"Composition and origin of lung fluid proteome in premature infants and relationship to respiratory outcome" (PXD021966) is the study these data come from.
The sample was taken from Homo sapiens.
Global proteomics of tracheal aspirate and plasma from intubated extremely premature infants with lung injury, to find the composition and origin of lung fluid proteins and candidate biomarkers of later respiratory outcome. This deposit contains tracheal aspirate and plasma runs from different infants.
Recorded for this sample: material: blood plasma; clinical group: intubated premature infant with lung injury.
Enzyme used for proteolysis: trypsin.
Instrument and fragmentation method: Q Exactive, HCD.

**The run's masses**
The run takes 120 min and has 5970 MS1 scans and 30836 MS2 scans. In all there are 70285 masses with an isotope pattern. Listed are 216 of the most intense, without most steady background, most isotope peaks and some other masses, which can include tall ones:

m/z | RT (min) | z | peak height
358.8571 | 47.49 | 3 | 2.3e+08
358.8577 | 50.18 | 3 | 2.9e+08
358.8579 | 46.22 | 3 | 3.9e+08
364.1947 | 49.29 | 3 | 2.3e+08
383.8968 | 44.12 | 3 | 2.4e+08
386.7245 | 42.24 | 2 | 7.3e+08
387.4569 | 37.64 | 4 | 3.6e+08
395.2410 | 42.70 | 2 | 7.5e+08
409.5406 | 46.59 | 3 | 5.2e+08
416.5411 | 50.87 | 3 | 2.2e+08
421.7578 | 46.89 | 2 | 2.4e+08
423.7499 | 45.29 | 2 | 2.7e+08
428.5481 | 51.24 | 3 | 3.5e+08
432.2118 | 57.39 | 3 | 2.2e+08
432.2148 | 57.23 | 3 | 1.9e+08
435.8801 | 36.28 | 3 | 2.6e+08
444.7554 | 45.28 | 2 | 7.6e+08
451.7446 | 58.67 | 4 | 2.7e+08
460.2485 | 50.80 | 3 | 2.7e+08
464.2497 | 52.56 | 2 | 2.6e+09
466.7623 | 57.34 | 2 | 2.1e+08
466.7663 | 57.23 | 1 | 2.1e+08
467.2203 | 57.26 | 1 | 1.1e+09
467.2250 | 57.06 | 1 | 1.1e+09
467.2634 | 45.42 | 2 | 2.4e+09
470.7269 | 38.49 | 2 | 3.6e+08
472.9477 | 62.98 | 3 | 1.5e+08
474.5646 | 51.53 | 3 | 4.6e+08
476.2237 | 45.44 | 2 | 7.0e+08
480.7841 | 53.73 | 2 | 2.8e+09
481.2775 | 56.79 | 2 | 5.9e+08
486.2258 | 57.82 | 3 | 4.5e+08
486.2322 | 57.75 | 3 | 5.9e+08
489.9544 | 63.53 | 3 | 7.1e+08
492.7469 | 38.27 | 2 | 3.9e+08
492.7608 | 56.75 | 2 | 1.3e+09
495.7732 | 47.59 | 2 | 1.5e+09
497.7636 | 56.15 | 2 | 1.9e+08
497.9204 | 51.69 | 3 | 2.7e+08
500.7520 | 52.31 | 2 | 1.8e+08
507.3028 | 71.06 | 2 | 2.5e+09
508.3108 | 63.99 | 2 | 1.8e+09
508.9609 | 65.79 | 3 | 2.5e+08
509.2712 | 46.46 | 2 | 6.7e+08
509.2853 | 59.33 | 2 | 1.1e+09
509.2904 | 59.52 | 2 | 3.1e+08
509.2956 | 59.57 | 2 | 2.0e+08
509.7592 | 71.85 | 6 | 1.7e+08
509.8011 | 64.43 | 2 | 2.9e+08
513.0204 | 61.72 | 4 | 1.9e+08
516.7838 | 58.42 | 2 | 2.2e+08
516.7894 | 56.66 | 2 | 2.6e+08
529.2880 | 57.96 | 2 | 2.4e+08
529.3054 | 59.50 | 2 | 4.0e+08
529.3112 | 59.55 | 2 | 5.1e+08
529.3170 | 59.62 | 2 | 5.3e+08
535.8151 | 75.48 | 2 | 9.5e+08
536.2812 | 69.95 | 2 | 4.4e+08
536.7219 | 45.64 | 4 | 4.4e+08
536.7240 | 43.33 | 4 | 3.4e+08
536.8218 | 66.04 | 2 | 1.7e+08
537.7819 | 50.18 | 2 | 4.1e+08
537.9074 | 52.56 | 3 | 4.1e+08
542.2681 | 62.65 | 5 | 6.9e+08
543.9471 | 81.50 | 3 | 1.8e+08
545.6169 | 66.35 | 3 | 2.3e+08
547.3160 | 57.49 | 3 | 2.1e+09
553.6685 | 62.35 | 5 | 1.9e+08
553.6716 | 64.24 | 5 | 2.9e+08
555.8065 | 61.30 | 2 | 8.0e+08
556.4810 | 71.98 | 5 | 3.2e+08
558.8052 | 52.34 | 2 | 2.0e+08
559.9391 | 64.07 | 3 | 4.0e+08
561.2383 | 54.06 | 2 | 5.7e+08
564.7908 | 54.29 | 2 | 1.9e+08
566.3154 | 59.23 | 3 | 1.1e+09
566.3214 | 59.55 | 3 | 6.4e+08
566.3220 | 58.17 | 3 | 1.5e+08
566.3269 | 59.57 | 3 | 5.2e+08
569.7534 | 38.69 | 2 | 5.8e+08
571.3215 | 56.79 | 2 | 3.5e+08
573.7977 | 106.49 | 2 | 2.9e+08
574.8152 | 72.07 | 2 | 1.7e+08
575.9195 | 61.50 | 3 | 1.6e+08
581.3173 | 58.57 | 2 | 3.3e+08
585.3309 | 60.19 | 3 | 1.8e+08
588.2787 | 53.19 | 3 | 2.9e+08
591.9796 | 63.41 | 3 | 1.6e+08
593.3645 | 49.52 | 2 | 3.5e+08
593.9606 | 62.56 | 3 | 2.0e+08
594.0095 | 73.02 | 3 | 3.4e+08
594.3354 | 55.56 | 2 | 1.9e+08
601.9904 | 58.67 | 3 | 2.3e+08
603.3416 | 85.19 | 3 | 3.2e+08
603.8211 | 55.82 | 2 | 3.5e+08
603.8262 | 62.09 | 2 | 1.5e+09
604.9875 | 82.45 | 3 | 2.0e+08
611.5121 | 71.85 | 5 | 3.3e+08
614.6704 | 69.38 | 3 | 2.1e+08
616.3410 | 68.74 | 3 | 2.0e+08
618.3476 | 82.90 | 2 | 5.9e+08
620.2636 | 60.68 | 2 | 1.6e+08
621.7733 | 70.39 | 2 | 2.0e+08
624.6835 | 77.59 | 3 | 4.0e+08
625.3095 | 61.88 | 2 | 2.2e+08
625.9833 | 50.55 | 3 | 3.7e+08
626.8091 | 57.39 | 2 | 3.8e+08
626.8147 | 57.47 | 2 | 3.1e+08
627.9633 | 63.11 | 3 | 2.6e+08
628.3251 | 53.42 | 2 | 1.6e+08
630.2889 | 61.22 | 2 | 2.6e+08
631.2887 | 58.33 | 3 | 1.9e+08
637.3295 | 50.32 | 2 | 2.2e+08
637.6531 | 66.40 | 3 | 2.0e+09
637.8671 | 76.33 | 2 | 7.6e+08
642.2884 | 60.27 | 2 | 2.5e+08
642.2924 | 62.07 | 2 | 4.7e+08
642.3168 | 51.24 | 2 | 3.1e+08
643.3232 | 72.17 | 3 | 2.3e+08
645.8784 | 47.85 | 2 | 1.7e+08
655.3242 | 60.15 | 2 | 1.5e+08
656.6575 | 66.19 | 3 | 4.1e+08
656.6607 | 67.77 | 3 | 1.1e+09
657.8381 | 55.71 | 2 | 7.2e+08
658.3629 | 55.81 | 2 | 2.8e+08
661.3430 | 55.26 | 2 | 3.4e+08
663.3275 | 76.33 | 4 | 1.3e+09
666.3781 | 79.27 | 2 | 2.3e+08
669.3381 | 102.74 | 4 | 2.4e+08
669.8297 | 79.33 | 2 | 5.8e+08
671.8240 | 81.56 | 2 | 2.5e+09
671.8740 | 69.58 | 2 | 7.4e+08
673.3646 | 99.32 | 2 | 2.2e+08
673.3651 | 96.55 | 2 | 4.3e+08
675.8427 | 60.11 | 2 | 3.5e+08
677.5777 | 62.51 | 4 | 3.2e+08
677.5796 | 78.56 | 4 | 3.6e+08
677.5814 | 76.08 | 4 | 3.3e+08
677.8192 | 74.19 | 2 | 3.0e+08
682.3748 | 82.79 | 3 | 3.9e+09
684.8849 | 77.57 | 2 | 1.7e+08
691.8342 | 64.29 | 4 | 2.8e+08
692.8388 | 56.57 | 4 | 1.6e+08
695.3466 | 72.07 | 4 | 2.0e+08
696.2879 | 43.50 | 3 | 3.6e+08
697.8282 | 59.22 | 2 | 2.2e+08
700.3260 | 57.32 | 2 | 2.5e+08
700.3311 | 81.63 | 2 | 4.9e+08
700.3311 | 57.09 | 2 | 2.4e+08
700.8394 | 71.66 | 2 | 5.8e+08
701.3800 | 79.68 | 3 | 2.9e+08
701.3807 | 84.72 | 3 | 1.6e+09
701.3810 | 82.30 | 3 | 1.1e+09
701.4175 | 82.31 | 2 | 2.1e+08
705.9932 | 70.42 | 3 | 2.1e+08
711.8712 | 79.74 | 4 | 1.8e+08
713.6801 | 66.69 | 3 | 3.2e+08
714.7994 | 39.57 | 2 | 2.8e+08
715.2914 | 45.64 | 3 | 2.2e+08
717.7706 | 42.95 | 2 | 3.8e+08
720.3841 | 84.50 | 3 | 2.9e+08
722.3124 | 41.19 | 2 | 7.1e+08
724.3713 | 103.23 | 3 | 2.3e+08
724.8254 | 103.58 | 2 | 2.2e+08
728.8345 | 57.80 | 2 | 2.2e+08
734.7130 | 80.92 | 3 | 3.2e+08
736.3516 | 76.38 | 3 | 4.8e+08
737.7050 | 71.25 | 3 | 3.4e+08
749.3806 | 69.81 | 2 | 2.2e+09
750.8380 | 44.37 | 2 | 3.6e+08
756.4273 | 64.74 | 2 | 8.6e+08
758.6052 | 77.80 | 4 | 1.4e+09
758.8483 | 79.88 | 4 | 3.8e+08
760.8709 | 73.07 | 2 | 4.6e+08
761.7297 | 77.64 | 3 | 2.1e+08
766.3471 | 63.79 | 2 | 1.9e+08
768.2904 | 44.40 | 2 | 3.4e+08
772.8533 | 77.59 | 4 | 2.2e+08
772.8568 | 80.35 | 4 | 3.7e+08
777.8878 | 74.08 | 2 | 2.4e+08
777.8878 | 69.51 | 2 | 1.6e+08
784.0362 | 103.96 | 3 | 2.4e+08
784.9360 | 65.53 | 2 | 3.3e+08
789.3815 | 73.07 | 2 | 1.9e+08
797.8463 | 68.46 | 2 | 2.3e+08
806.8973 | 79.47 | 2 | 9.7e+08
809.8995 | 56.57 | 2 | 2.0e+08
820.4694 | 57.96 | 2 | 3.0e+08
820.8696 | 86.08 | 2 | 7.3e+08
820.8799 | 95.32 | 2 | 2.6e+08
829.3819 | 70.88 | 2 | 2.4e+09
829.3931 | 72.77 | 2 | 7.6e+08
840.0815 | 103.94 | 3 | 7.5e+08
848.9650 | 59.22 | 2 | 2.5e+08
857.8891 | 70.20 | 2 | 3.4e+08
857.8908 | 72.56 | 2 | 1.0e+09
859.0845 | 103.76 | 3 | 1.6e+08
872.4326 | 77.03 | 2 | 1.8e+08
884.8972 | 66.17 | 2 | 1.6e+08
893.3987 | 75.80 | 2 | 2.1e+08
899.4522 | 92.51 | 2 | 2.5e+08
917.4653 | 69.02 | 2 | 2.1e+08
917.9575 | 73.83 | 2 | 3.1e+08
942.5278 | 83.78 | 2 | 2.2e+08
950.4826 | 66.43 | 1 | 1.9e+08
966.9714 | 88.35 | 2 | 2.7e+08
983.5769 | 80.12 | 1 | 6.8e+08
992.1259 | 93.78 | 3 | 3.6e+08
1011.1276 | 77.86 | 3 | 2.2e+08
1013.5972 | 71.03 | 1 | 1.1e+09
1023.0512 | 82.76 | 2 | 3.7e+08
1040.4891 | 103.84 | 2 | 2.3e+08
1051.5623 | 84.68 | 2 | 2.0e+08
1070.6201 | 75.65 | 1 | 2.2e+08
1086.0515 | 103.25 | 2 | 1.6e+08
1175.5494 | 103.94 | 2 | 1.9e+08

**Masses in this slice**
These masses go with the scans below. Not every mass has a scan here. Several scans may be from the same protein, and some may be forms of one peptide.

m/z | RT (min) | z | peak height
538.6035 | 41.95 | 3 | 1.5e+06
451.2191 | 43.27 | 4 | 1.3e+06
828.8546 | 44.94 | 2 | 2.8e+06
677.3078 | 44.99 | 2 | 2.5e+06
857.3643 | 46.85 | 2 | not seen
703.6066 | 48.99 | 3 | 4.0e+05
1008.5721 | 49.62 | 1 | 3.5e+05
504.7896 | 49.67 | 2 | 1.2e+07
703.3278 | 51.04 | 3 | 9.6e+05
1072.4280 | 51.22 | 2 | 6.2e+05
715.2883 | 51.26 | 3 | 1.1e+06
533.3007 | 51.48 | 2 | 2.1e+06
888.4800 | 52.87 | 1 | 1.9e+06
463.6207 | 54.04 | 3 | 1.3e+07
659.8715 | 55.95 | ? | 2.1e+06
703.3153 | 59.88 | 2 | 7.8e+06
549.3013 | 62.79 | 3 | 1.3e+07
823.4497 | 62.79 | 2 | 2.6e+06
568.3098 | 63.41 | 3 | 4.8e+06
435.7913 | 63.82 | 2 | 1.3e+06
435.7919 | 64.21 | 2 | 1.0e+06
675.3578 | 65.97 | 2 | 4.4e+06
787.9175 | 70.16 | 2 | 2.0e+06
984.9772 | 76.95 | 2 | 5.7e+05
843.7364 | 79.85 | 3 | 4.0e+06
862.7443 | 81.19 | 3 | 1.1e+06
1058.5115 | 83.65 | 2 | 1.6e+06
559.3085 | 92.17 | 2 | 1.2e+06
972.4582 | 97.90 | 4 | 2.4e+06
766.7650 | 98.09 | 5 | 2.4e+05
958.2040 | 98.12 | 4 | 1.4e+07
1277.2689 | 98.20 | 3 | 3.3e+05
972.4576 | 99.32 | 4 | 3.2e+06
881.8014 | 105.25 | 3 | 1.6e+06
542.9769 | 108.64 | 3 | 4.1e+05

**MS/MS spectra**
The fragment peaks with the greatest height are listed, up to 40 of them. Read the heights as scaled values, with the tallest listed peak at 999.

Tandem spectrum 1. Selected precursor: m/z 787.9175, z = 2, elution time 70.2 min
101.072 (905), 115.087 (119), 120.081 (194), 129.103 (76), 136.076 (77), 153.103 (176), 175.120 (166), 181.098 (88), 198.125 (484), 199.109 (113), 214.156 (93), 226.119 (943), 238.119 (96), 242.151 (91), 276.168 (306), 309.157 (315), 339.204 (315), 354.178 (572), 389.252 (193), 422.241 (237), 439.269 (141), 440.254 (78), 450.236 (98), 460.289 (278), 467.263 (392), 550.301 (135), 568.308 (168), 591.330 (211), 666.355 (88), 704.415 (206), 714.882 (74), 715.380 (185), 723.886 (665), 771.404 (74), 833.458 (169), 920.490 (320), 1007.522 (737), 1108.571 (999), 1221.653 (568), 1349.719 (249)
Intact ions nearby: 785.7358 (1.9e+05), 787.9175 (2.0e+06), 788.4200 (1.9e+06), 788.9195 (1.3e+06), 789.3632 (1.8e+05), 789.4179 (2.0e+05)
Proposed peptides:
#1 (cam)-APQLTSSELMAITR (prob. 85%)
Protein: Alpha-fetoprotein (AFP, P02771)
Peak annotations: a1+ 101.072, y1+ 175.120, a2+ 198.125, int. QL-CO 214.156, b2+ 226.119, int. QL 242.151, y2+ 276.168, int. PQL 339.204, b3+ 354.178, y3+ 389.252, a4+ 439.269, int. PQLT 440.254, b4-NH3+ 450.236, y4+ 460.289, b4+ 467.263, b5-H2O+ 550.301, b5+ 568.308, y5+ 591.330, y12-H2O++ 666.355, y6+ 704.415, y13-H2O++ 714.882, y13-NH3++ 715.380, y13++ 723.886, y7+ 833.458, y8+ 920.490, y9+ 1007.522, y10+ 1108.571, y11+ 1221.653, y12+ 1349.719

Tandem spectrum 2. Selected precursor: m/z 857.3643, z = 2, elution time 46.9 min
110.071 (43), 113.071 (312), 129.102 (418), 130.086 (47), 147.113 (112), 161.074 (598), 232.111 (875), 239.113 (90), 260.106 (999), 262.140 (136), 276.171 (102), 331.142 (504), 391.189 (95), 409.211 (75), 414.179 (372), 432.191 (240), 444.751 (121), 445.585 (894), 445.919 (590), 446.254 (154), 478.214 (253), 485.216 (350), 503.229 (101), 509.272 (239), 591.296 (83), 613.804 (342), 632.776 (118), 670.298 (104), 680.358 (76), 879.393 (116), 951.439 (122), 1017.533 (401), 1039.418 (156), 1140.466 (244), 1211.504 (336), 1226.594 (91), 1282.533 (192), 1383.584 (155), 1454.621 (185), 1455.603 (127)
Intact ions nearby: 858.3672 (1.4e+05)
Proposed peptides:
#1 (cam)-MAATAATC(cam)C(cam)QLSEDK (prob. 70%)
Protein: Alpha-fetoprotein (AFP, P02771), if the peptide is right
Peak annotations: y1-H2O+ 129.102, y1-NH3+ 130.086, y1+ 147.113, a1+ 161.074, a2+ 232.111, b2+ 260.106, y2+ 262.140, b3+ 331.142, b4-H2O+ 414.179, b4+ 432.191, y4+ 478.214, b5-H2O+ 485.216, b5+ 503.229, y5+ 591.296, y11-H2O++ 632.776, y7+ 879.393, y8+ 1039.418, y9+ 1140.466, y10+ 1211.504, y11+ 1282.533, y12+ 1383.584, y13+ 1454.621

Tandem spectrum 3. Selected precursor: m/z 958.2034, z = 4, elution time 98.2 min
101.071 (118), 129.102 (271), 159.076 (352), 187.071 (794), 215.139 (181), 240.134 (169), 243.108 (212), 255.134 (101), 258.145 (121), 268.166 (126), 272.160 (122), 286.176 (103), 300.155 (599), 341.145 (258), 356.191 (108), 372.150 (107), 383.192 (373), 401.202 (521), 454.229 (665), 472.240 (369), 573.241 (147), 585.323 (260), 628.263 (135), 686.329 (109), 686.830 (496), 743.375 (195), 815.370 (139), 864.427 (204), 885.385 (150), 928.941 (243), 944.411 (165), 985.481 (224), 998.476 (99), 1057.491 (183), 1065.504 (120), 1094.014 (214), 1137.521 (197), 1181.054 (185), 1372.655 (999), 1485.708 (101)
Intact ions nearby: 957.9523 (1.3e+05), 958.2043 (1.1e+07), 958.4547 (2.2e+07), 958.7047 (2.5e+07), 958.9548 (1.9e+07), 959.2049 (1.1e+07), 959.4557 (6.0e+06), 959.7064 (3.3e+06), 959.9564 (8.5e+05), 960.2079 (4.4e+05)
Proposed peptides:
#1 DALTAIEKPTGDEQSSGC(cam)LENQLPAFLEELC(cam)HEK (prob. 99%)
Protein: Alpha-fetoprotein (AFP, P02771)
Peak annotations: imm. Q 101.071, y1-H2O+ 129.102, a2+ 159.076, b2+ 187.071, int. LT 215.139, int. NQ 243.108, y2-H2O+ 258.145, int. ALT-H2O 268.166, a3+ 272.160, int. ALT 286.176, b3+ 300.155, int. NQL 356.191, int. ENQ 372.150, b4-H2O+ 383.192, b4+ 401.202, b5-H2O+ 454.229, b5+ 472.240, y4+ 573.241, b6+ 585.323, y5+ 686.329, y11++ 686.830, y12++ 743.375, y6+ 815.370, y14++ 864.427, y15++ 928.941, y7+ 944.411, y16++ 985.481, y8+ 1057.491, y17++ 1065.504, y18++ 1094.014, y19++ 1137.521, y20++ 1181.054, y11+ 1372.655

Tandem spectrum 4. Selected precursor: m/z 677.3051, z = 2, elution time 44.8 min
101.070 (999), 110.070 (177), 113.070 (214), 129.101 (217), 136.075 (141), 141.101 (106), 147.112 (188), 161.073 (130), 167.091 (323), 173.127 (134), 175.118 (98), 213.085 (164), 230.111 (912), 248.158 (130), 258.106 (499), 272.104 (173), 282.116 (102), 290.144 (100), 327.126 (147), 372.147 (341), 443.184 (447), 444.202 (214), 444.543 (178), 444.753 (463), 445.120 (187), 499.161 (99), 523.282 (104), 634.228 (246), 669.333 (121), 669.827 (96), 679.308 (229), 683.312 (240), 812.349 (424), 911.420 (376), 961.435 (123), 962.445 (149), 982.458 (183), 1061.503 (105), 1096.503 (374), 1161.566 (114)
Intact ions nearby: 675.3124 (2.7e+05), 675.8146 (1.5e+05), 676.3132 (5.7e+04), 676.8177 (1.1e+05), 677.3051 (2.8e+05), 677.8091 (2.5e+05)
Proposed peptides:
#1 (cam)-AENAVEC(cam)FQTK (prob. 25%)
#2 AE(cam)NAVEC(cam)FQTK (prob. 15%)
Protein: Alpha-fetoprotein (AFP, P02771), if the peptide is right
Peak annotations for the first candidate: a1+ 101.070, y1-H2O+ 129.101, y1+ 147.112, a2+ 230.111, y2+ 248.158, b2+ 258.106, b3+ 372.147, b4+ 443.184, y4+ 523.282, y5+ 683.312, y6+ 812.349, y7+ 911.420, y8+ 982.458, y9+ 1096.503

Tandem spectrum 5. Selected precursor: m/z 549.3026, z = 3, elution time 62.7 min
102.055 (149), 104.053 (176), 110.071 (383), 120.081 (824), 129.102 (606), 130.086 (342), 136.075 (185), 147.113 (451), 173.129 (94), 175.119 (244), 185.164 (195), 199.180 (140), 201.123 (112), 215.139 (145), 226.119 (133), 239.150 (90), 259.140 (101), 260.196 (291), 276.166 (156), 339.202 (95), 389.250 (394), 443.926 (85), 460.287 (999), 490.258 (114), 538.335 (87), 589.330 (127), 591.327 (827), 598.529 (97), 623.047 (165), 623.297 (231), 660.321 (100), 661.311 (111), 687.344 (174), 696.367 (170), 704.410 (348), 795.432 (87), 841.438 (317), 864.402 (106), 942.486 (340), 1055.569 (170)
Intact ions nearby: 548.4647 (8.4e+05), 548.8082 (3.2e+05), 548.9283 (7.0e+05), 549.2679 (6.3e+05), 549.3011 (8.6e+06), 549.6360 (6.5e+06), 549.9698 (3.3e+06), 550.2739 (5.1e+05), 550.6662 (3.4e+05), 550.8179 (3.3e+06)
Relative to scan 1, the neutral mass is about 71.07 Da heavier. Shared peaks include scan 1's y1+, y2+, y3+, y4+, y5+ and y6+. Moved by the same mass: scan 1's b4+ to 538.335 (b5+ here).
Proposed peptides:
#1 KAPQLTSSELMAITR (prob. 99%)
Protein: Alpha-fetoprotein (AFP, P02771)
Peak annotations: imm. E 102.055, imm. M 104.053, y1+ 175.119, y2-NH3+ 259.140, y2+ 276.166, int. PQL 339.202, y3+ 389.250, y4+ 460.287, b5+ 538.335, y5+ 591.327, y6+ 704.410, b8-H2O+ 795.432, b9+ 942.486, b10+ 1055.569

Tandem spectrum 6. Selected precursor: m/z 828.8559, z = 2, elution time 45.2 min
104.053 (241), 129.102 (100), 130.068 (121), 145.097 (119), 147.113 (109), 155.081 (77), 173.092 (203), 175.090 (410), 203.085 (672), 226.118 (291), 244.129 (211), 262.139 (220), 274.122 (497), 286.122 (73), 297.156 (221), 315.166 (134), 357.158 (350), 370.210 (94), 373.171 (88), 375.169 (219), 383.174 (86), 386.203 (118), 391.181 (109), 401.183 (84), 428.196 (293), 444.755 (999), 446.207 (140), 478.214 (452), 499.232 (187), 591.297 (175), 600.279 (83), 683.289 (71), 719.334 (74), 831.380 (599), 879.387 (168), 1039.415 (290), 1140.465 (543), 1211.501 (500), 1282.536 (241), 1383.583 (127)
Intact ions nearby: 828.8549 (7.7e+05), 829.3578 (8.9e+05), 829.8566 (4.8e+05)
Proposed peptides:
#1 MAATAATC(cam)C(cam)QLSEDK (prob. 99%)
Protein: Alpha-fetoprotein (AFP, P02771)
Peak annotations: imm. M 104.053, y1-H2O+ 129.102, int. AT-CO 145.097, y1+ 147.113, int. AT-H2O 155.081, int. AT 173.092, a2+ 175.090, b2+ 203.085, y2-H2O+ 244.129, y2+ 262.139, b3+ 274.122, int. AATA 315.166, b4-H2O+ 357.158, y3-H2O+ 373.171, b4+ 375.169, y3+ 391.181, b5-H2O+ 428.196, b5+ 446.207, y4+ 478.214, b6-H2O+ 499.232, y5+ 591.297, b7-H2O+ 600.279, y12-H2O++ 683.289, y7+ 879.387, y8+ 1039.415, y9+ 1140.465, y10+ 1211.501, y11+ 1282.536, y12+ 1383.583

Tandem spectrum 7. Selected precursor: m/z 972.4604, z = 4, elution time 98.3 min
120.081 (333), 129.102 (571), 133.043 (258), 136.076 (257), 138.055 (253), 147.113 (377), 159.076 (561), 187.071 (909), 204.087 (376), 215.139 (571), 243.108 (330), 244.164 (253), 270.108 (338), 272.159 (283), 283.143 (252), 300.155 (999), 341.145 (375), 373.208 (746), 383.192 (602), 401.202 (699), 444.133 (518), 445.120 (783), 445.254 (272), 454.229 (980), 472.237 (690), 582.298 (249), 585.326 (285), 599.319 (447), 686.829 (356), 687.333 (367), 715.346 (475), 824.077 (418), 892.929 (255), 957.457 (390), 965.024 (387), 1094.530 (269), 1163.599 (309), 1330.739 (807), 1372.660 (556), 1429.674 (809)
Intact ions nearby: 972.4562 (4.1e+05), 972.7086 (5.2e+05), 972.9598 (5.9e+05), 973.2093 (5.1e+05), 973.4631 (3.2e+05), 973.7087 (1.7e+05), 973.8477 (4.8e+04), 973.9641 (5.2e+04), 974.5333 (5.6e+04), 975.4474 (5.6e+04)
Proposed peptides: no confident match

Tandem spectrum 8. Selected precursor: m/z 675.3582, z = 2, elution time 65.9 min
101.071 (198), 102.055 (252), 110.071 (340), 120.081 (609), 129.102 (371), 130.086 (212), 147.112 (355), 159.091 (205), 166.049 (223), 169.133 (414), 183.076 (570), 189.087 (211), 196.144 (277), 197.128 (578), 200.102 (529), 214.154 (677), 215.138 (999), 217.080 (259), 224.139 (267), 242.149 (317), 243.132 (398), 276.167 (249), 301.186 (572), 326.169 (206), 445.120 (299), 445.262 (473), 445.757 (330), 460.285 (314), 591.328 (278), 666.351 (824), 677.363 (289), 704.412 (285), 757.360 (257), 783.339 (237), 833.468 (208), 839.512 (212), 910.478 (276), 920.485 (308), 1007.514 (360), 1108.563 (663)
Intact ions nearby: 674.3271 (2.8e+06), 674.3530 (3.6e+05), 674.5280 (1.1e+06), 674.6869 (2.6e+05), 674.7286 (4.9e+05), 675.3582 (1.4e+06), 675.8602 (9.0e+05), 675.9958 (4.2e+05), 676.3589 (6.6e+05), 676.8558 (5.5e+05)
Compared with scan 1, this peptide measures about 225.12 Da lighter. Recurring here: that scan's y2+, y4+, y5+, y6+, y8+, y9+ and y10+. Moved by the same mass: that scan's b4+ to 242.149 (b2+ here).
Proposed peptides:
#1 QLTSSELMAITR (prob. 99%)
Protein: Alpha-fetoprotein (AFP, P02771)
Peak annotations: a1+ 101.071, imm. E 102.055, a2+ 214.154, b2-H2O+ 224.139, b2+ 242.149, y2+ 276.167, b3-NH3+ 326.169, y4+ 460.285, y5+ 591.328, prec-H2O++ 666.351, y6+ 704.412, y8+ 920.485, y9+ 1007.514, y10+ 1108.563

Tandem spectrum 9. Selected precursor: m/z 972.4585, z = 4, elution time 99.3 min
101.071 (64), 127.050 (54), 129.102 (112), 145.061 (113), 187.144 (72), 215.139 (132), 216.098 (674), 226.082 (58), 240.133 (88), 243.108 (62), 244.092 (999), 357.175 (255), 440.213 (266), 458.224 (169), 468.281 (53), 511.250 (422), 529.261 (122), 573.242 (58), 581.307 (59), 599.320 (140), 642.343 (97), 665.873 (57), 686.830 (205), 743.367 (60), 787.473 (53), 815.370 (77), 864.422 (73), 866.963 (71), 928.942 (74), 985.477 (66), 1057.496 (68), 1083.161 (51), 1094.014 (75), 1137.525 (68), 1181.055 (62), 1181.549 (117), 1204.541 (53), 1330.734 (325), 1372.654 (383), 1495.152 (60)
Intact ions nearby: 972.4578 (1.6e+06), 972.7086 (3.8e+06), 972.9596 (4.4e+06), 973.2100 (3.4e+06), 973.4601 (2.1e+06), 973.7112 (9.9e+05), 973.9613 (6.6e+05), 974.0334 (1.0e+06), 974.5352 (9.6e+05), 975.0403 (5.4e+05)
Compared with scan 3, the neutral mass is about 57.02 Da heavier. The peaks in common include scan 3's y11+, y11++, y12++, y14++, y15++, y16++, y18++ and y20++. Moved by the same mass: that scan's b2+ to 244.092, b3+ to 357.175, b4+ to 458.224, b5+ to 529.261, b6+ to 642.343.
Proposed peptides:
#1 (cam)-DALTAIEKPTGDEQSSGC(cam)LENQLPAFLEELC(cam)HEK (prob. 75%)
Protein: Alpha-fetoprotein (AFP, P02771), if the peptide is right
Peak annotations: imm. Q 101.071, y1-H2O+ 129.102, a1+ 145.061, int. LT-CO 187.144, int. LT 215.139, a2+ 216.098, b2-H2O+ 226.082, int. NQ 243.108, b2+ 244.092, b3+ 357.175, b4-H2O+ 440.213, b4+ 458.224, int. IEKP 468.281, b5-H2O+ 511.250, b5+ 529.261, y4+ 573.242, b6+ 642.343, y11++ 686.830, y12++ 743.367, y6+ 815.370, y14++ 864.422, y15++ 928.942, y16++ 985.477, y8+ 1057.496, y18++ 1094.014, y20++ 1181.055, y20++ 13C 1181.549, y11+ 1372.654

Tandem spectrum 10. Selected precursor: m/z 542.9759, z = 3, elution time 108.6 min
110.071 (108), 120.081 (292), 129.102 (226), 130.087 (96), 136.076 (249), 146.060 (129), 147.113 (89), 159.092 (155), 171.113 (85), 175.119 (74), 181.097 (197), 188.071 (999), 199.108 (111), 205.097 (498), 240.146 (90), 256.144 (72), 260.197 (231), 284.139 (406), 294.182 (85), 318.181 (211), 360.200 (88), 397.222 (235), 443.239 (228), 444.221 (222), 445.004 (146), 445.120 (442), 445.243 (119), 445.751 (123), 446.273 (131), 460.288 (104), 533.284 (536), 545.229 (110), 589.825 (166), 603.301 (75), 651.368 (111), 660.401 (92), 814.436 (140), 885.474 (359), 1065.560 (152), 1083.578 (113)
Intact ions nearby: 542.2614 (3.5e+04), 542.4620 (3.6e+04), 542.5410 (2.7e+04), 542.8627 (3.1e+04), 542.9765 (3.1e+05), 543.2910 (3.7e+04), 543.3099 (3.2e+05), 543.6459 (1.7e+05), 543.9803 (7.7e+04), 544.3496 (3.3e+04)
Proposed peptides:
#1 RHPFLYAPTILLW (prob. 99%)
Protein: Alpha-fetoprotein (AFP, P02771)
Peak annotations: imm. H 110.071, imm. F 120.081, imm. Y 136.076, imm. W 159.092, int. PT-CO 171.113, int. PT-H2O 181.097, int. PT 199.108, y1+ 205.097, y2+ 318.181, b7++ 443.239, int. LYAP 445.243, b9-H2O++ 533.284, b10-H2O++ 589.825, b5+ 651.368, b6+ 814.436, b7+ 885.474, b9-H2O+ 1065.560, b9+ 1083.578

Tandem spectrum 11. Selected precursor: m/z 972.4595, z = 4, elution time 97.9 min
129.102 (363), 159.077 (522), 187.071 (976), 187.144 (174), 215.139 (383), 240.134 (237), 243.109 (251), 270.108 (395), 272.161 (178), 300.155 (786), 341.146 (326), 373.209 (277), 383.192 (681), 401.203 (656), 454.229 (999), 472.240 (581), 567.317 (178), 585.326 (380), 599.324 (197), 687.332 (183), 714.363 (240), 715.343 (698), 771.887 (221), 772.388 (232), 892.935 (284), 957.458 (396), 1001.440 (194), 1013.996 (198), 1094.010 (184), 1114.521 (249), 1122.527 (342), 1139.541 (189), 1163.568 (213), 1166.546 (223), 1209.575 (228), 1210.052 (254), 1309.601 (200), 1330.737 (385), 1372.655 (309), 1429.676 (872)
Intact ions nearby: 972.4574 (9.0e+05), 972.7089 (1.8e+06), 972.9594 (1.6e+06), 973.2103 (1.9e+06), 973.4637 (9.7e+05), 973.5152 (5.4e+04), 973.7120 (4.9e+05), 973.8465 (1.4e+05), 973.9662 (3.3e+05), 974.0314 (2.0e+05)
Proposed peptides:
#1 DALTAIEKPTGDEQSSGC(cam)LENQLPAFLEELC(cam)H(cam)EK (prob. 20%)
#2 DALTAIEKPTGDEQSSGC(cam)LENQLPAFLEE(cam)LC(cam)HEK (prob. 5%)
#3 DALTAIEKPTGDEQSSGC(cam)LENQLPAFLE(cam)ELC(cam)HEK (prob. 5%)
#4 DALTAIEKPTGDEQSSGC(cam)LENQLPAFLEELC(cam)HE(cam)K (prob. 5%)
Protein: Alpha-fetoprotein (AFP, P02771), if the peptide is right
Peak annotations for the first candidate: y1-H2O+ 129.102, a2+ 159.077, b2+ 187.071, int. LT-CO 187.144, int. LT 215.139, int. NQ 243.109, a3+ 272.161, b3+ 300.155, a4+ 373.209, b4-H2O+ 383.192, b4+ 401.203, b5-H2O+ 454.229, b5+ 472.240, b6-H2O+ 567.317, b6+ 585.326, int. PAFLEE 687.332, b7+ 714.363, y11++ 715.343, y12++ 771.887, y12++ 13C 772.388, y14++ 892.935, y15++ 957.458, y7+ 1001.440, y16++ 1013.996, y17++ 1094.010, y8+ 1114.521, y18++ 1122.527, y11+ 1429.676

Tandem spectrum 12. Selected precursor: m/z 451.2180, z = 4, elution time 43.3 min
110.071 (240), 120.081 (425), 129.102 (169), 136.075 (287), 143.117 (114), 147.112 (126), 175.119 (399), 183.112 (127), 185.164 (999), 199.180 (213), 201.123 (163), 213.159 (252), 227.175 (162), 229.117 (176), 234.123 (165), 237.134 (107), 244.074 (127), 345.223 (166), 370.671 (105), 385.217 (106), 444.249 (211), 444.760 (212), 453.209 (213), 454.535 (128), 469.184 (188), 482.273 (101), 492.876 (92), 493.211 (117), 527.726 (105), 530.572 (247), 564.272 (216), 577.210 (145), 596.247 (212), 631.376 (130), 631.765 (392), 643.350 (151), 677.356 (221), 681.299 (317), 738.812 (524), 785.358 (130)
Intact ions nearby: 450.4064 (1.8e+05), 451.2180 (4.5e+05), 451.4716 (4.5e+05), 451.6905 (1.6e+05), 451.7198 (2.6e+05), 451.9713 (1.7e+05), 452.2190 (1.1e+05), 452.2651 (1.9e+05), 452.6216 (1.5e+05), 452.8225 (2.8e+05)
Proposed peptides:
#1 LVLDVAHVHEH(cam)C(cam)C(cam)R (prob. 30%)
#2 LVLDVAHVH(cam)EHC(cam)C(cam)R (prob. 25%)
#3 LVLDVAHVHE(cam)HC(cam)C(cam)R (prob. 10%)
Protein: Alpha-fetoprotein (AFP, P02771), if the peptide is right
Peak annotations for the first candidate: imm. H 110.071, y1+ 175.119, a2+ 185.164, int. LD-CO 201.123, b2+ 213.159, int. LD 229.117, int. HV 237.134, y10+++ 454.535, y11+++ 492.876, y11+++ 13C 493.211, y12+++ 530.572, y8++ 596.247, y9++ 631.765, y10++ 681.299, y11++ 738.812

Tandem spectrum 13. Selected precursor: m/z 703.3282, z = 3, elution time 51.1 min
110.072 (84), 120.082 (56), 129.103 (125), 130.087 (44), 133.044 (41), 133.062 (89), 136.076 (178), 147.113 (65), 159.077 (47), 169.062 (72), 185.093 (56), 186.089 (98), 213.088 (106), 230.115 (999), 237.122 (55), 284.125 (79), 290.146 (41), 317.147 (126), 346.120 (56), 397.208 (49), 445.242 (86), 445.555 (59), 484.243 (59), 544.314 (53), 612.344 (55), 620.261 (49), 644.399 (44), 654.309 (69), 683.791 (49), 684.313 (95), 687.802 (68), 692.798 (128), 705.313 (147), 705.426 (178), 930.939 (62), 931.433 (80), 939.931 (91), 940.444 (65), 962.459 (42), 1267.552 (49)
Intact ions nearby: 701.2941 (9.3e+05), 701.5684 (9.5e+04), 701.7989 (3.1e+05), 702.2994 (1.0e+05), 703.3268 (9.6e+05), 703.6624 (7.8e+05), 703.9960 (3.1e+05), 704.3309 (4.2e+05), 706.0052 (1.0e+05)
Proposed peptides:
#1 GQC(cam)IIHAENDEKPEGLSPN (prob. 90%)
Protein: Alpha-fetoprotein (AFP, P02771)
Peak annotations: imm. H 110.072, imm. C(cam) 133.044, y1+ 133.062, b2-NH3+ 169.062, int. SP 185.093, b2+ 186.089, y2-NH3+ 213.088, y2+ 230.115, int. PEG 284.125, y3+ 317.147, b3+ 346.120, int. PEGL 397.208, int. EKPE 484.243, b17-H2O++ 930.939, b17-NH3++ 931.433, b11+ 1267.552

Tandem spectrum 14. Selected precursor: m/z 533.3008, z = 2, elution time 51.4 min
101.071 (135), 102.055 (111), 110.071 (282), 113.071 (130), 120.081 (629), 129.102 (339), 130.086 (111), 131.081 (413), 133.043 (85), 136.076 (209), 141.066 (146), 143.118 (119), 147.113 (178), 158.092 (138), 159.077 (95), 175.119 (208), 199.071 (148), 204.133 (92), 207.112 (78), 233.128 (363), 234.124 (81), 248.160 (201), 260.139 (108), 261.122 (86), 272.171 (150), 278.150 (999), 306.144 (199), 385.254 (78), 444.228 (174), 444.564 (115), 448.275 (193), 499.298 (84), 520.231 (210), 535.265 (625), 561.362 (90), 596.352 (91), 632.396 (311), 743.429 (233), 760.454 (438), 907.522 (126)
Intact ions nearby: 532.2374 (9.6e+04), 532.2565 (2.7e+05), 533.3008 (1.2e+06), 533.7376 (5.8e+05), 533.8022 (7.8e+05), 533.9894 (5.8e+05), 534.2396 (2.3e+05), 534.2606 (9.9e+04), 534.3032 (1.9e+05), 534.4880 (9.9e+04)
Proposed peptides:
#1 (cam)-TFQAITVTK (prob. 70%)
Protein: Alpha-fetoprotein (AFP, P02771), if the peptide is right
Peak annotations: imm. Q 101.071, imm. F 120.081, y1-H2O+ 129.102, y1-NH3+ 130.086, a1+ 131.081, y1+ 147.113, b1+ 159.077, y2+ 248.160, a2+ 278.150, b2+ 306.144, y4+ 448.275, y5+ 561.362, y6+ 632.396, y7-NH3+ 743.429, y7+ 760.454, y8+ 907.522

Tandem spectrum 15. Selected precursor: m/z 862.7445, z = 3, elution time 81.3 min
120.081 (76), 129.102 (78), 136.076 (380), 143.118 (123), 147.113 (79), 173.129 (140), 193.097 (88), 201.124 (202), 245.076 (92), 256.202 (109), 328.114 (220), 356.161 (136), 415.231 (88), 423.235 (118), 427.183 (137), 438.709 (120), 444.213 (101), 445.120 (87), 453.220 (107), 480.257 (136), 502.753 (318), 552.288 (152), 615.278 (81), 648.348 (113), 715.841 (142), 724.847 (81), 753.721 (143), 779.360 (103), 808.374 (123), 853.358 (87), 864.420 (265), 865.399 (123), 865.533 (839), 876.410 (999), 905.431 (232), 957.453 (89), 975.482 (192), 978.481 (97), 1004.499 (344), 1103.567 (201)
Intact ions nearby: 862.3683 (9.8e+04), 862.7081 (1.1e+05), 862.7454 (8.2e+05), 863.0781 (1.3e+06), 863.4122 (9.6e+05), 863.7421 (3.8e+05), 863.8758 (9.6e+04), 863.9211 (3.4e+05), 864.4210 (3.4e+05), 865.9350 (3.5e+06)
Proposed peptides: no confident match

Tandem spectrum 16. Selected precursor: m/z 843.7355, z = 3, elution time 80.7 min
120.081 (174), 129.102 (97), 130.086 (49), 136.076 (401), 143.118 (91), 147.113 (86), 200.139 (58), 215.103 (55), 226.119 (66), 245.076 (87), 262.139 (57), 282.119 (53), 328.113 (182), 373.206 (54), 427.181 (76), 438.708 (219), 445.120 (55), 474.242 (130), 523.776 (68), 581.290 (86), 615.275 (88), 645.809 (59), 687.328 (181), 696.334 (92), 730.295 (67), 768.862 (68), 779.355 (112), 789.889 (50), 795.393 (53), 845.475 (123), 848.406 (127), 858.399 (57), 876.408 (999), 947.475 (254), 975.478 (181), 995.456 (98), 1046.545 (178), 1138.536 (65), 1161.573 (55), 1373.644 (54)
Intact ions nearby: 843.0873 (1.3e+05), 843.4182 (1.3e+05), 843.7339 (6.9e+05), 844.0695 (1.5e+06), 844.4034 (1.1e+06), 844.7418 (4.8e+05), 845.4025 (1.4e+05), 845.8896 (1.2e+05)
Proposed peptides:
#1 RPC(cam)FSSLVVDETYVPPAFSDDK (prob. 99%)
Protein: Alpha-fetoprotein (AFP, P02771)
Peak annotations: imm. F 120.081, y1-H2O+ 129.102, y1-NH3+ 130.086, imm. Y 136.076, y1+ 147.113, int. VD 215.103, int. DE 245.076, y2+ 262.139, y8++ 438.708, b8++ 474.242, b9++ 523.776, b10++ 581.290, int. PPAFSD 615.275, b11++ 645.809, b12-H2O++ 687.328, b12++ 696.334, b13-H2O++ 768.862, y7+ 779.355, b7+ 848.406, y8-H2O+ 858.399, y8+ 876.408, b8+ 947.475, y9+ 975.478, b9+ 1046.545, y10+ 1138.536, b10+ 1161.573, b12-H2O+ 1373.644

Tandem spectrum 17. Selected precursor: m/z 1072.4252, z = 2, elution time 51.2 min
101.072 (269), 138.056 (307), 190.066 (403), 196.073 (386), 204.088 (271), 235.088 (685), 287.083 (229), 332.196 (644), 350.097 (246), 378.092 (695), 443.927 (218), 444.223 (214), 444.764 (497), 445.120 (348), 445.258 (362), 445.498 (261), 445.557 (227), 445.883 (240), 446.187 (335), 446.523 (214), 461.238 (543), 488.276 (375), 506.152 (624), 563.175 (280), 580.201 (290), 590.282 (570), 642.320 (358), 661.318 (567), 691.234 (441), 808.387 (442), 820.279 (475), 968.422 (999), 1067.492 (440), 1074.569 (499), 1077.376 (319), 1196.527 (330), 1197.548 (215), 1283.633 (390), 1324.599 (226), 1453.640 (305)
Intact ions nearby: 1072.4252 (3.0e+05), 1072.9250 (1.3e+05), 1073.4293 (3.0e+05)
Proposed peptides:
#1 (cam)-C(cam)C(cam)QGQEQEVC(cam)FAEEGQK (prob. 90%)
Protein: Alpha-fetoprotein (AFP, P02771)
Peak annotations: imm. Q 101.072, a1+ 190.066, y3+ 332.196, a2+ 350.097, b2+ 378.092, y4+ 461.238, b3+ 506.152, b4+ 563.175, y5+ 590.282, y6+ 661.318, b5+ 691.234, y7+ 808.387, b6+ 820.279, y8+ 968.422, y9+ 1067.492, b8+ 1077.376, y10+ 1196.527, y11+ 1324.599, y12+ 1453.640

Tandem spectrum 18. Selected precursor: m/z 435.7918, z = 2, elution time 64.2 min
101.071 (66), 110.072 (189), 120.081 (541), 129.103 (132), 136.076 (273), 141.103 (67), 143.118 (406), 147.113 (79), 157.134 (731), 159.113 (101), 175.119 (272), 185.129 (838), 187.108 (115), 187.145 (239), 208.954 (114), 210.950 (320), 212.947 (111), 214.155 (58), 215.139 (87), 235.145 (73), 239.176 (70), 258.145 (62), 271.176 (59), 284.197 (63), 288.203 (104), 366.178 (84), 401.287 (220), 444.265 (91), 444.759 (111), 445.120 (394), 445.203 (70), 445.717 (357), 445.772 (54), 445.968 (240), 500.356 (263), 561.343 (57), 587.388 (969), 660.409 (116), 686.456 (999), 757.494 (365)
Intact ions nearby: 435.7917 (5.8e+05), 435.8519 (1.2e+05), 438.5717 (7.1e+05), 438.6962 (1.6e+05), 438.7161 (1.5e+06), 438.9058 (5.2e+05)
Proposed peptides:
#1 LAVSVILR (prob. 99%)
Protein: Alpha-fetoprotein (AFP, P02771)
Peak annotations: a2+ 157.134, int. VS-CO 159.113, y1+ 175.119, b2+ 185.129, int. VS 187.108, int. AVS 258.145, y2-NH3+ 271.176, b3+ 284.197, y2+ 288.203, y3+ 401.287, y4+ 500.356, y5+ 587.388, y6+ 686.456, y7+ 757.494

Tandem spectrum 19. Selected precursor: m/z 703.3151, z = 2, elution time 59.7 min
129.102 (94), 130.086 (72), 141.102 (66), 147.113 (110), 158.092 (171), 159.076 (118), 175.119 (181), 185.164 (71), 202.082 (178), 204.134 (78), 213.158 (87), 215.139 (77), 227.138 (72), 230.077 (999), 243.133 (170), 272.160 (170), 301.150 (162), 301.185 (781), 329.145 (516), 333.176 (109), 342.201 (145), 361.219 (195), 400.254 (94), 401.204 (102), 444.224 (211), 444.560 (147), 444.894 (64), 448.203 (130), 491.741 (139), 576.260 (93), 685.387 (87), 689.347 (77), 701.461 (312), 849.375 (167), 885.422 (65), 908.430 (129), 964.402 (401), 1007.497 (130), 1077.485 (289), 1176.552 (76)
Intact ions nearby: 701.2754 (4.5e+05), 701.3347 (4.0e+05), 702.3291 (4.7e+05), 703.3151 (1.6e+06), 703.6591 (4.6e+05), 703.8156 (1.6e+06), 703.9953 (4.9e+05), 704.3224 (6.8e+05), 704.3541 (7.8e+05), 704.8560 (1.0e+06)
Proposed peptides:
#1 (cam)-GDVLDC(cam)LQDGEK (prob. 65%)
#2 GD(cam)VLDC(cam)LQDGEK (prob. 10%)
Protein: Alpha-fetoprotein (AFP, P02771), if the peptide is right
Peak annotations for the first candidate: y1-H2O+ 129.102, y1-NH3+ 130.086, y1+ 147.113, int. VL-CO 185.164, a2+ 202.082, int. VL 213.158, b2+ 230.077, a3+ 301.150, b3+ 329.145, y3+ 333.176, y4+ 448.203, y5+ 576.260, y6+ 689.347, y7+ 849.375, y8+ 964.402, y9+ 1077.485, y10+ 1176.552

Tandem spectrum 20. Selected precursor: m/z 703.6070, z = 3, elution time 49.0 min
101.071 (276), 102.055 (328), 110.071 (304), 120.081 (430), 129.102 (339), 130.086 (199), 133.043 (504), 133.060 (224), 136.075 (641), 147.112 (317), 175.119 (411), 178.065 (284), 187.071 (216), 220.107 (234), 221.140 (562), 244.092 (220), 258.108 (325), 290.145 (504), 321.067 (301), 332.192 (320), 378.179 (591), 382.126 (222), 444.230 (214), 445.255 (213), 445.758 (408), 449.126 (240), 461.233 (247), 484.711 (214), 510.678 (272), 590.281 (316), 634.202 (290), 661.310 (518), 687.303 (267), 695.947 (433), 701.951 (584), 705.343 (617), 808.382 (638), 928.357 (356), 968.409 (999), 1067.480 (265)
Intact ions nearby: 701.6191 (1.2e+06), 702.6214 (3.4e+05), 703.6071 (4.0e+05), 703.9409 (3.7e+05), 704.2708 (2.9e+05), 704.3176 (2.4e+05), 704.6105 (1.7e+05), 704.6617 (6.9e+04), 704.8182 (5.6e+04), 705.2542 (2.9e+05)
Against scan 17, the neutral mass is about 35.04 Da lighter. Recurring here: that scan's y3+, y4+, y5+, y6+, y7+, y8+ and y9+.
Proposed peptides:
#1 C(cam)C(cam)QGQEQEVC(cam)FAEEGQK + a sodium ion in place of a proton (+21.982 Da) (site open) (prob. 90%)
Protein: Alpha-fetoprotein (AFP, P02771)
Peak annotations: imm. Q 101.071, imm. E 102.055, imm. F 120.081, y1-H2O+ 129.102, y1-NH3+ 130.086, a1+ 133.043, y1+ 147.112, b2+ 321.067, y3+ 332.192, b3+ 449.126, y4+ 461.233, y8++ 484.711, y5+ 590.281, b5+ 634.202, y6+ 661.310, y7+ 808.382, y8+ 968.409, y9+ 1067.480

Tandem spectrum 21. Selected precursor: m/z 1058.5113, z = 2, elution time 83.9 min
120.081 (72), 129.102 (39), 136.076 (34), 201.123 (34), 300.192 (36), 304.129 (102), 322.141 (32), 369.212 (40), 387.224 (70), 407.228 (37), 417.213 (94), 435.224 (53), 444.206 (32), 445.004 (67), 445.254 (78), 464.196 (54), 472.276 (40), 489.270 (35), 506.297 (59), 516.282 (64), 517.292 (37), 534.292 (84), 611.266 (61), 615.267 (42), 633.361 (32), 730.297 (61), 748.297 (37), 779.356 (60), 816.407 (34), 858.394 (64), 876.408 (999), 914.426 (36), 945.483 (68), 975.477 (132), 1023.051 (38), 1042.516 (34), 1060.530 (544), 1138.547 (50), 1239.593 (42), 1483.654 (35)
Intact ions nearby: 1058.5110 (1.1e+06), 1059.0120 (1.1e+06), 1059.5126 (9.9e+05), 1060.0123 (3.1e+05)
Against scan 16, this peptide measures about 413.18 Da lighter. The peaks in common include that scan's y7+, y8+, y9+ and y10+. Moved by the same mass: scan 16's b7+ to 435.224 (b4+ here), b8+ to 534.292 (b5+ here), b9+ to 633.361 (b6+ here).
Proposed peptides:
#1 FSSLVVDETYVPPAFSDDK (prob. 99%)
Protein: Alpha-fetoprotein (AFP, P02771)
Peak annotations: imm. F 120.081, y1-H2O+ 129.102, imm. Y 136.076, int. SL 201.123, int. SLV 300.192, b3-H2O+ 304.129, b3+ 322.141, int. SSLV 387.224, a4+ 407.228, b4-H2O+ 417.213, b4+ 435.224, y4+ 464.196, a5+ 506.297, b5-H2O+ 516.282, b5+ 534.292, y5+ 611.266, b6+ 633.361, y7+ 779.356, y8-H2O+ 858.394, y8+ 876.408, y9+ 975.477, y10+ 1138.547, y11+ 1239.593, y13+ 1483.654

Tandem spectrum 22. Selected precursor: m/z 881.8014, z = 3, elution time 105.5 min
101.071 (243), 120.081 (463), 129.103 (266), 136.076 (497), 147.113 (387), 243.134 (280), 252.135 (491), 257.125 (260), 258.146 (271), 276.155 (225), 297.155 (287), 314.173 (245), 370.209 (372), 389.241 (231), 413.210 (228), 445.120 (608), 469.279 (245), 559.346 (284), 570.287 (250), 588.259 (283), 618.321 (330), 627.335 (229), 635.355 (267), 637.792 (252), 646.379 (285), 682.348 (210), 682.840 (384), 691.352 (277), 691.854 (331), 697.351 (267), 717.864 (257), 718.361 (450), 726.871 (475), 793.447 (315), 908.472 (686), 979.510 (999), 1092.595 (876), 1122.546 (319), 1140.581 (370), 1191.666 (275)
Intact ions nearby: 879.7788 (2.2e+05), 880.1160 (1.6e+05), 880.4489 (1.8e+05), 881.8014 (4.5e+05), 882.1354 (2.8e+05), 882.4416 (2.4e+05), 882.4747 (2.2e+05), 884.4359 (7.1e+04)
Proposed peptides:
#1 QK(cam)PQITEEQLEAVIADFSGLLEK (prob. 50%)
#2 (cam)-QKPQITEEQLEAVIADFSGLLEK (prob. 15%)
Protein: Alpha-fetoprotein (AFP, P02771), if the peptide is right
Peak annotations for the first candidate: a1+ 101.071, imm. F 120.081, y1-H2O+ 129.103, y1+ 147.113, int. LE 243.134, y2-H2O+ 258.146, y2+ 276.155, b2-NH3+ 297.155, int. LEA 314.173, y3+ 389.241, y5+ 559.346, b9++ 570.287, b10-NH3++ 618.321, b5-NH3+ 635.355, y6+ 646.379, b11-H2O++ 682.348, b11-NH3++ 682.840, b11++ 691.352, b11++ 13C 691.854, b12-H2O++ 717.864, b12-NH3++ 718.361, b12++ 726.871, y7+ 793.447, y8+ 908.472, y9+ 979.510, y10+ 1092.595, b9-NH3+ 1122.546, y11+ 1191.666

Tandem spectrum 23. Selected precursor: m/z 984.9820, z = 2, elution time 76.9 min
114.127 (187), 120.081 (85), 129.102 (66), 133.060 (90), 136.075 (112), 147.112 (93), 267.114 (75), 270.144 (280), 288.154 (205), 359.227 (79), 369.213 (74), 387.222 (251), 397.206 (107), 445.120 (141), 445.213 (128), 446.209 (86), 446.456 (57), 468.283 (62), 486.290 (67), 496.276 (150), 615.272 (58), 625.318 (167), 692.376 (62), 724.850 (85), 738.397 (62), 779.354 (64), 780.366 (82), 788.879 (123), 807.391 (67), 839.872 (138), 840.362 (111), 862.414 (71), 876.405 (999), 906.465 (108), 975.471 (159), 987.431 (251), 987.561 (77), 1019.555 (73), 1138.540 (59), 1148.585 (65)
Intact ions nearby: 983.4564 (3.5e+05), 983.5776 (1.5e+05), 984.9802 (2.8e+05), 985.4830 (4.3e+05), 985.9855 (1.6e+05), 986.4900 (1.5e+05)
Relative to scan 21, this peptide measures about 147.06 Da lighter. Recurring here: that scan's y7+, y8+, y9+ and y10+. Shifted by that mass: that scan's b6+ to 486.290 (b5+ here).
Proposed peptides:
#1 SSLVVDETYVPPAFSDDK (prob. 90%)
Protein: Alpha-fetoprotein (AFP, P02771)
Peak annotations: imm. F 120.081, y1-H2O+ 129.102, imm. Y 136.075, y1+ 147.112, b3-H2O+ 270.144, b3+ 288.154, a4+ 359.227, b4-H2O+ 369.213, b4+ 387.222, b5-H2O+ 468.283, b5+ 486.290, int. PPAFSD 615.272, y7+ 779.354, y8+ 876.405, y9+ 975.471, y10+ 1138.540

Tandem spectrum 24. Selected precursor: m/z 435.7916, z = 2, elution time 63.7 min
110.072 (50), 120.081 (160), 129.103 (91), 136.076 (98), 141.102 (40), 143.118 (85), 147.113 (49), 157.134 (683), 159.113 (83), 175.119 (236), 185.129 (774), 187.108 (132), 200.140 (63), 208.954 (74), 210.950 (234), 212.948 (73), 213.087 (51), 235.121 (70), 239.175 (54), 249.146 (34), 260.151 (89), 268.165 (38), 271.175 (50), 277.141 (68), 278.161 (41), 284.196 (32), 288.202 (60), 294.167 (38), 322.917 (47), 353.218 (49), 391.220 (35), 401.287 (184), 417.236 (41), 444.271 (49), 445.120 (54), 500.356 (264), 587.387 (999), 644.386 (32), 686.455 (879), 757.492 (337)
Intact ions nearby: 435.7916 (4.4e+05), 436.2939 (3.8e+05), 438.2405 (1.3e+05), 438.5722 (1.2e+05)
The same precursor as scan 18 and at about the same time. Recurring here: scan 18's b3+, y1+, y2+, y3+, y4+, y5+, y6+ and y7+.
Proposed peptides:
#1 LAVSVILR (prob. 99%)
Protein: Alpha-fetoprotein (AFP, P02771)
Peak annotations: a2+ 157.134, int. VS-CO 159.113, y1+ 175.119, b2+ 185.129, int. VS 187.108, y2-NH3+ 271.175, b3+ 284.196, y2+ 288.202, b4-H2O+ 353.218, y3+ 401.287, y4+ 500.356, y5+ 587.387, y6+ 686.455, y7+ 757.492

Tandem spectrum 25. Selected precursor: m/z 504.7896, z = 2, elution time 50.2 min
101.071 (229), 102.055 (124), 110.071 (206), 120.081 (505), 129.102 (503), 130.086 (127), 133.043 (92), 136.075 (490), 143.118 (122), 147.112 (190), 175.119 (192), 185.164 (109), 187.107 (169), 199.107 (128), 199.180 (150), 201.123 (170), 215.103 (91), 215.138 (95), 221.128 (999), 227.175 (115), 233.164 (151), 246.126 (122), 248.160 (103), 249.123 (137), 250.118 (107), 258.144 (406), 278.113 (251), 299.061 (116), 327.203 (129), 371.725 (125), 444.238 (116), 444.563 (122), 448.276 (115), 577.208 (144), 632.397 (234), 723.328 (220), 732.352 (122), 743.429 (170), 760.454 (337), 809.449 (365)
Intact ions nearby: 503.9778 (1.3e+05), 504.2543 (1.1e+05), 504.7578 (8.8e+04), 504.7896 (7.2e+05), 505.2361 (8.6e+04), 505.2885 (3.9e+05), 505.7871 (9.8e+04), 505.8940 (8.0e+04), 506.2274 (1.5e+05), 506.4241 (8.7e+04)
Proposed peptides:
#1 TFQAITVTK (prob. 99%)
Protein: Alpha-fetoprotein (AFP, P02771)
Peak annotations: imm. Q 101.071, imm. F 120.081, y1-H2O+ 129.102, y1-NH3+ 130.086, y1+ 147.112, a2+ 221.128, y2+ 248.160, b2+ 249.123, y7-H2O++ 371.725, y4+ 448.276, y6+ 632.397, y7-NH3+ 743.429, y7+ 760.454

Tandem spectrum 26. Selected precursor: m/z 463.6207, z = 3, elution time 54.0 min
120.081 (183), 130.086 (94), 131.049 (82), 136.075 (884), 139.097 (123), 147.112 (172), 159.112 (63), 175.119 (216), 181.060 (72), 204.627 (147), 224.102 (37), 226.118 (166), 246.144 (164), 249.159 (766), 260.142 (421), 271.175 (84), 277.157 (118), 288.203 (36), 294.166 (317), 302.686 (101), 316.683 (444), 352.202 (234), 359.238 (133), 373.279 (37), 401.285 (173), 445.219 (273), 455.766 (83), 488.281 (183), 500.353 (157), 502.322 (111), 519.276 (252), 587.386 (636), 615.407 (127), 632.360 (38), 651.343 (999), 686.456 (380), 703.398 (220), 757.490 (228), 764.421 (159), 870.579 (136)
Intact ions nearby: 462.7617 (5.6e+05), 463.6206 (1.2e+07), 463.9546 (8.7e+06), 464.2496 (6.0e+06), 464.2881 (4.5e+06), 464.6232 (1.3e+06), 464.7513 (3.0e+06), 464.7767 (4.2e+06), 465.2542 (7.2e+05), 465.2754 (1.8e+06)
Against scan 18, the neutral mass is about 518.27 Da heavier. The peaks in common include that scan's y1+, y2+, y3+, y4+, y5+, y6+ and y7+. Shifted by that mass: scan 18's b2+ to 703.398 (b6+ here).
Proposed peptides:
#1 RHPQLAVSVILR (prob. 99%)
Protein: Alpha-fetoprotein (AFP, P02771)
Peak annotations: y1+ 175.119, int. PQ 226.118, b4++ 260.142, y2-NH3+ 271.175, y2+ 288.203, b2+ 294.166, b5++ 316.683, b6++ 352.202, y3+ 401.285, y4+ 500.353, b4+ 519.276, y5+ 587.386, b5+ 632.360, y6+ 686.456, b6+ 703.398, y7+ 757.490, y8+ 870.579

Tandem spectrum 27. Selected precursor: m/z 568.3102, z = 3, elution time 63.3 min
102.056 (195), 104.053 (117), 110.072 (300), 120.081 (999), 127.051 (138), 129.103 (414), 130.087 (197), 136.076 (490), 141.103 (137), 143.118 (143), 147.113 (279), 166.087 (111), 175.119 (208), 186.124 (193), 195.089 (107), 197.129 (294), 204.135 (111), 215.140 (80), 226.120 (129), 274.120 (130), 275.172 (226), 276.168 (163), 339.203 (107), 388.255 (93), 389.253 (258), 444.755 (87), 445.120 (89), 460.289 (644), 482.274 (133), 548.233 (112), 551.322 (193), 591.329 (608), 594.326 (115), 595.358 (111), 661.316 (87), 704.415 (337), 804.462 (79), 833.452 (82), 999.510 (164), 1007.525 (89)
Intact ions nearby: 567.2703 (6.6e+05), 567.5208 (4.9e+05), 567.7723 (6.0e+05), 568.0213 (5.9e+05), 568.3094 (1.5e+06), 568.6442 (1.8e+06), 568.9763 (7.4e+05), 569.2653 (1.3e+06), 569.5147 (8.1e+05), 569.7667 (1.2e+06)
Against scan 5, this peptide measures about 57.02 Da heavier. Shared peaks include scan 5's y1+, y2+, y3+, y4+, y5+ and y6+. Shifted by that mass: scan 5's b5+ to 595.358, b9+ to 999.510.
Proposed peptides:
#1 (cam)-KAPQLTSSELMAITR (prob. 50%)
#2 K(cam)APQLTSSELMAITR (prob. 10%)
Protein: Alpha-fetoprotein (AFP, P02771), if the peptide is right
Peak annotations for the first candidate: imm. E 102.056, imm. M 104.053, y1+ 175.119, b1+ 186.124, y2+ 276.168, int. PQL 339.203, y3+ 389.253, y4+ 460.289, b4+ 482.274, y5+ 591.329, b5+ 595.358, y6+ 704.415, y7+ 833.452, b9+ 999.510, y9+ 1007.525

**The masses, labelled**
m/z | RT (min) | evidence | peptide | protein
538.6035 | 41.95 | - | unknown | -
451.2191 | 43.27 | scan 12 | LVLDVAHVHEH(cam)C(cam)C(cam)R (only a guess) | AFP, if the peptide is right
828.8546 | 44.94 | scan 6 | MAATAATC(cam)C(cam)QLSEDK | AFP
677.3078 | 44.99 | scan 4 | (cam)-AENAVEC(cam)FQTK (only a guess) | AFP, if the peptide is right
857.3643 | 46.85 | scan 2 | (cam)-MAATAATC(cam)C(cam)QLSEDK (uncertain) | AFP, if the peptide is right
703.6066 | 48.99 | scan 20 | C(cam)C(cam)QGQEQEVC(cam)FAEEGQK with a sodium ion in place of a proton (+21.982 Da) (unlocalised) | AFP
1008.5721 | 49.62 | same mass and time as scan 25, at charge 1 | TFQAITVTK | AFP
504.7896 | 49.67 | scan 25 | TFQAITVTK | AFP
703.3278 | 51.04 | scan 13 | GQC(cam)IIHAENDEKPEGLSPN | AFP
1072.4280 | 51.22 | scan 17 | (cam)-C(cam)C(cam)QGQEQEVC(cam)FAEEGQK | AFP
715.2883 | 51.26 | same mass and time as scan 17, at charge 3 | (cam)-C(cam)C(cam)QGQEQEVC(cam)FAEEGQK | AFP
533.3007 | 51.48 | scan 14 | (cam)-TFQAITVTK (uncertain) | AFP, if the peptide is right
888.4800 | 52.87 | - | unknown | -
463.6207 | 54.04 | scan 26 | RHPQLAVSVILR | AFP
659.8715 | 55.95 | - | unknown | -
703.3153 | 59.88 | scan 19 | (cam)-GDVLDC(cam)LQDGEK (uncertain) | AFP, if the peptide is right
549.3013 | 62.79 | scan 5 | KAPQLTSSELMAITR | AFP
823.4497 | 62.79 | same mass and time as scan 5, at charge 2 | KAPQLTSSELMAITR | AFP
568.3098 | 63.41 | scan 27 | (cam)-KAPQLTSSELMAITR (uncertain) | AFP, if the peptide is right
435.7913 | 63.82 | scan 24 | LAVSVILR | AFP
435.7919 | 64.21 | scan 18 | LAVSVILR | AFP
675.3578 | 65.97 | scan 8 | QLTSSELMAITR | AFP
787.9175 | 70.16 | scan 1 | (cam)-APQLTSSELMAITR | AFP
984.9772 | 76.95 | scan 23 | SSLVVDETYVPPAFSDDK | AFP
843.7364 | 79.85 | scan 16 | RPC(cam)FSSLVVDETYVPPAFSDDK | AFP
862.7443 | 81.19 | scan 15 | unknown | -
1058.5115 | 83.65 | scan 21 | FSSLVVDETYVPPAFSDDK | AFP
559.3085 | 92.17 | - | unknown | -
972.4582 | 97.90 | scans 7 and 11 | DALTAIEKPTGDEQSSGC(cam)LENQLPAFLEELC(cam)H(cam)EK (only a guess) | AFP, if the peptide is right
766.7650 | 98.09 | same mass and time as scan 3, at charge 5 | DALTAIEKPTGDEQSSGC(cam)LENQLPAFLEELC(cam)HEK | AFP
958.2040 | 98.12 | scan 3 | DALTAIEKPTGDEQSSGC(cam)LENQLPAFLEELC(cam)HEK | AFP
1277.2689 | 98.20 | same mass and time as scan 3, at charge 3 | DALTAIEKPTGDEQSSGC(cam)LENQLPAFLEELC(cam)HEK | AFP
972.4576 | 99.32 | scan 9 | (cam)-DALTAIEKPTGDEQSSGC(cam)LENQLPAFLEELC(cam)HEK (uncertain) | AFP, if the peptide is right
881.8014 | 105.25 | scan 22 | QK(cam)PQITEEQLEAVIADFSGLLEK (only a guess) | AFP, if the peptide is right
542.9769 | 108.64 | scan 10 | RHPFLYAPTILLW | AFP

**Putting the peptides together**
- Scans 1, 3, 5, 6, 8, 10, 13, 16, 17, 18, 20, 21, 23, 24, 25 and 26: 14 peptides of Alpha-fetoprotein (AFP, P02771). These scans cover residues 69-102, 169-181, 234-242, 311-329, 361-372, 438-452, 454-468, 509-530 and 582-598 of its 609 residues. Scans 2, 4, 9, 11, 12, 14, 19, 22 and 27 may belong here too.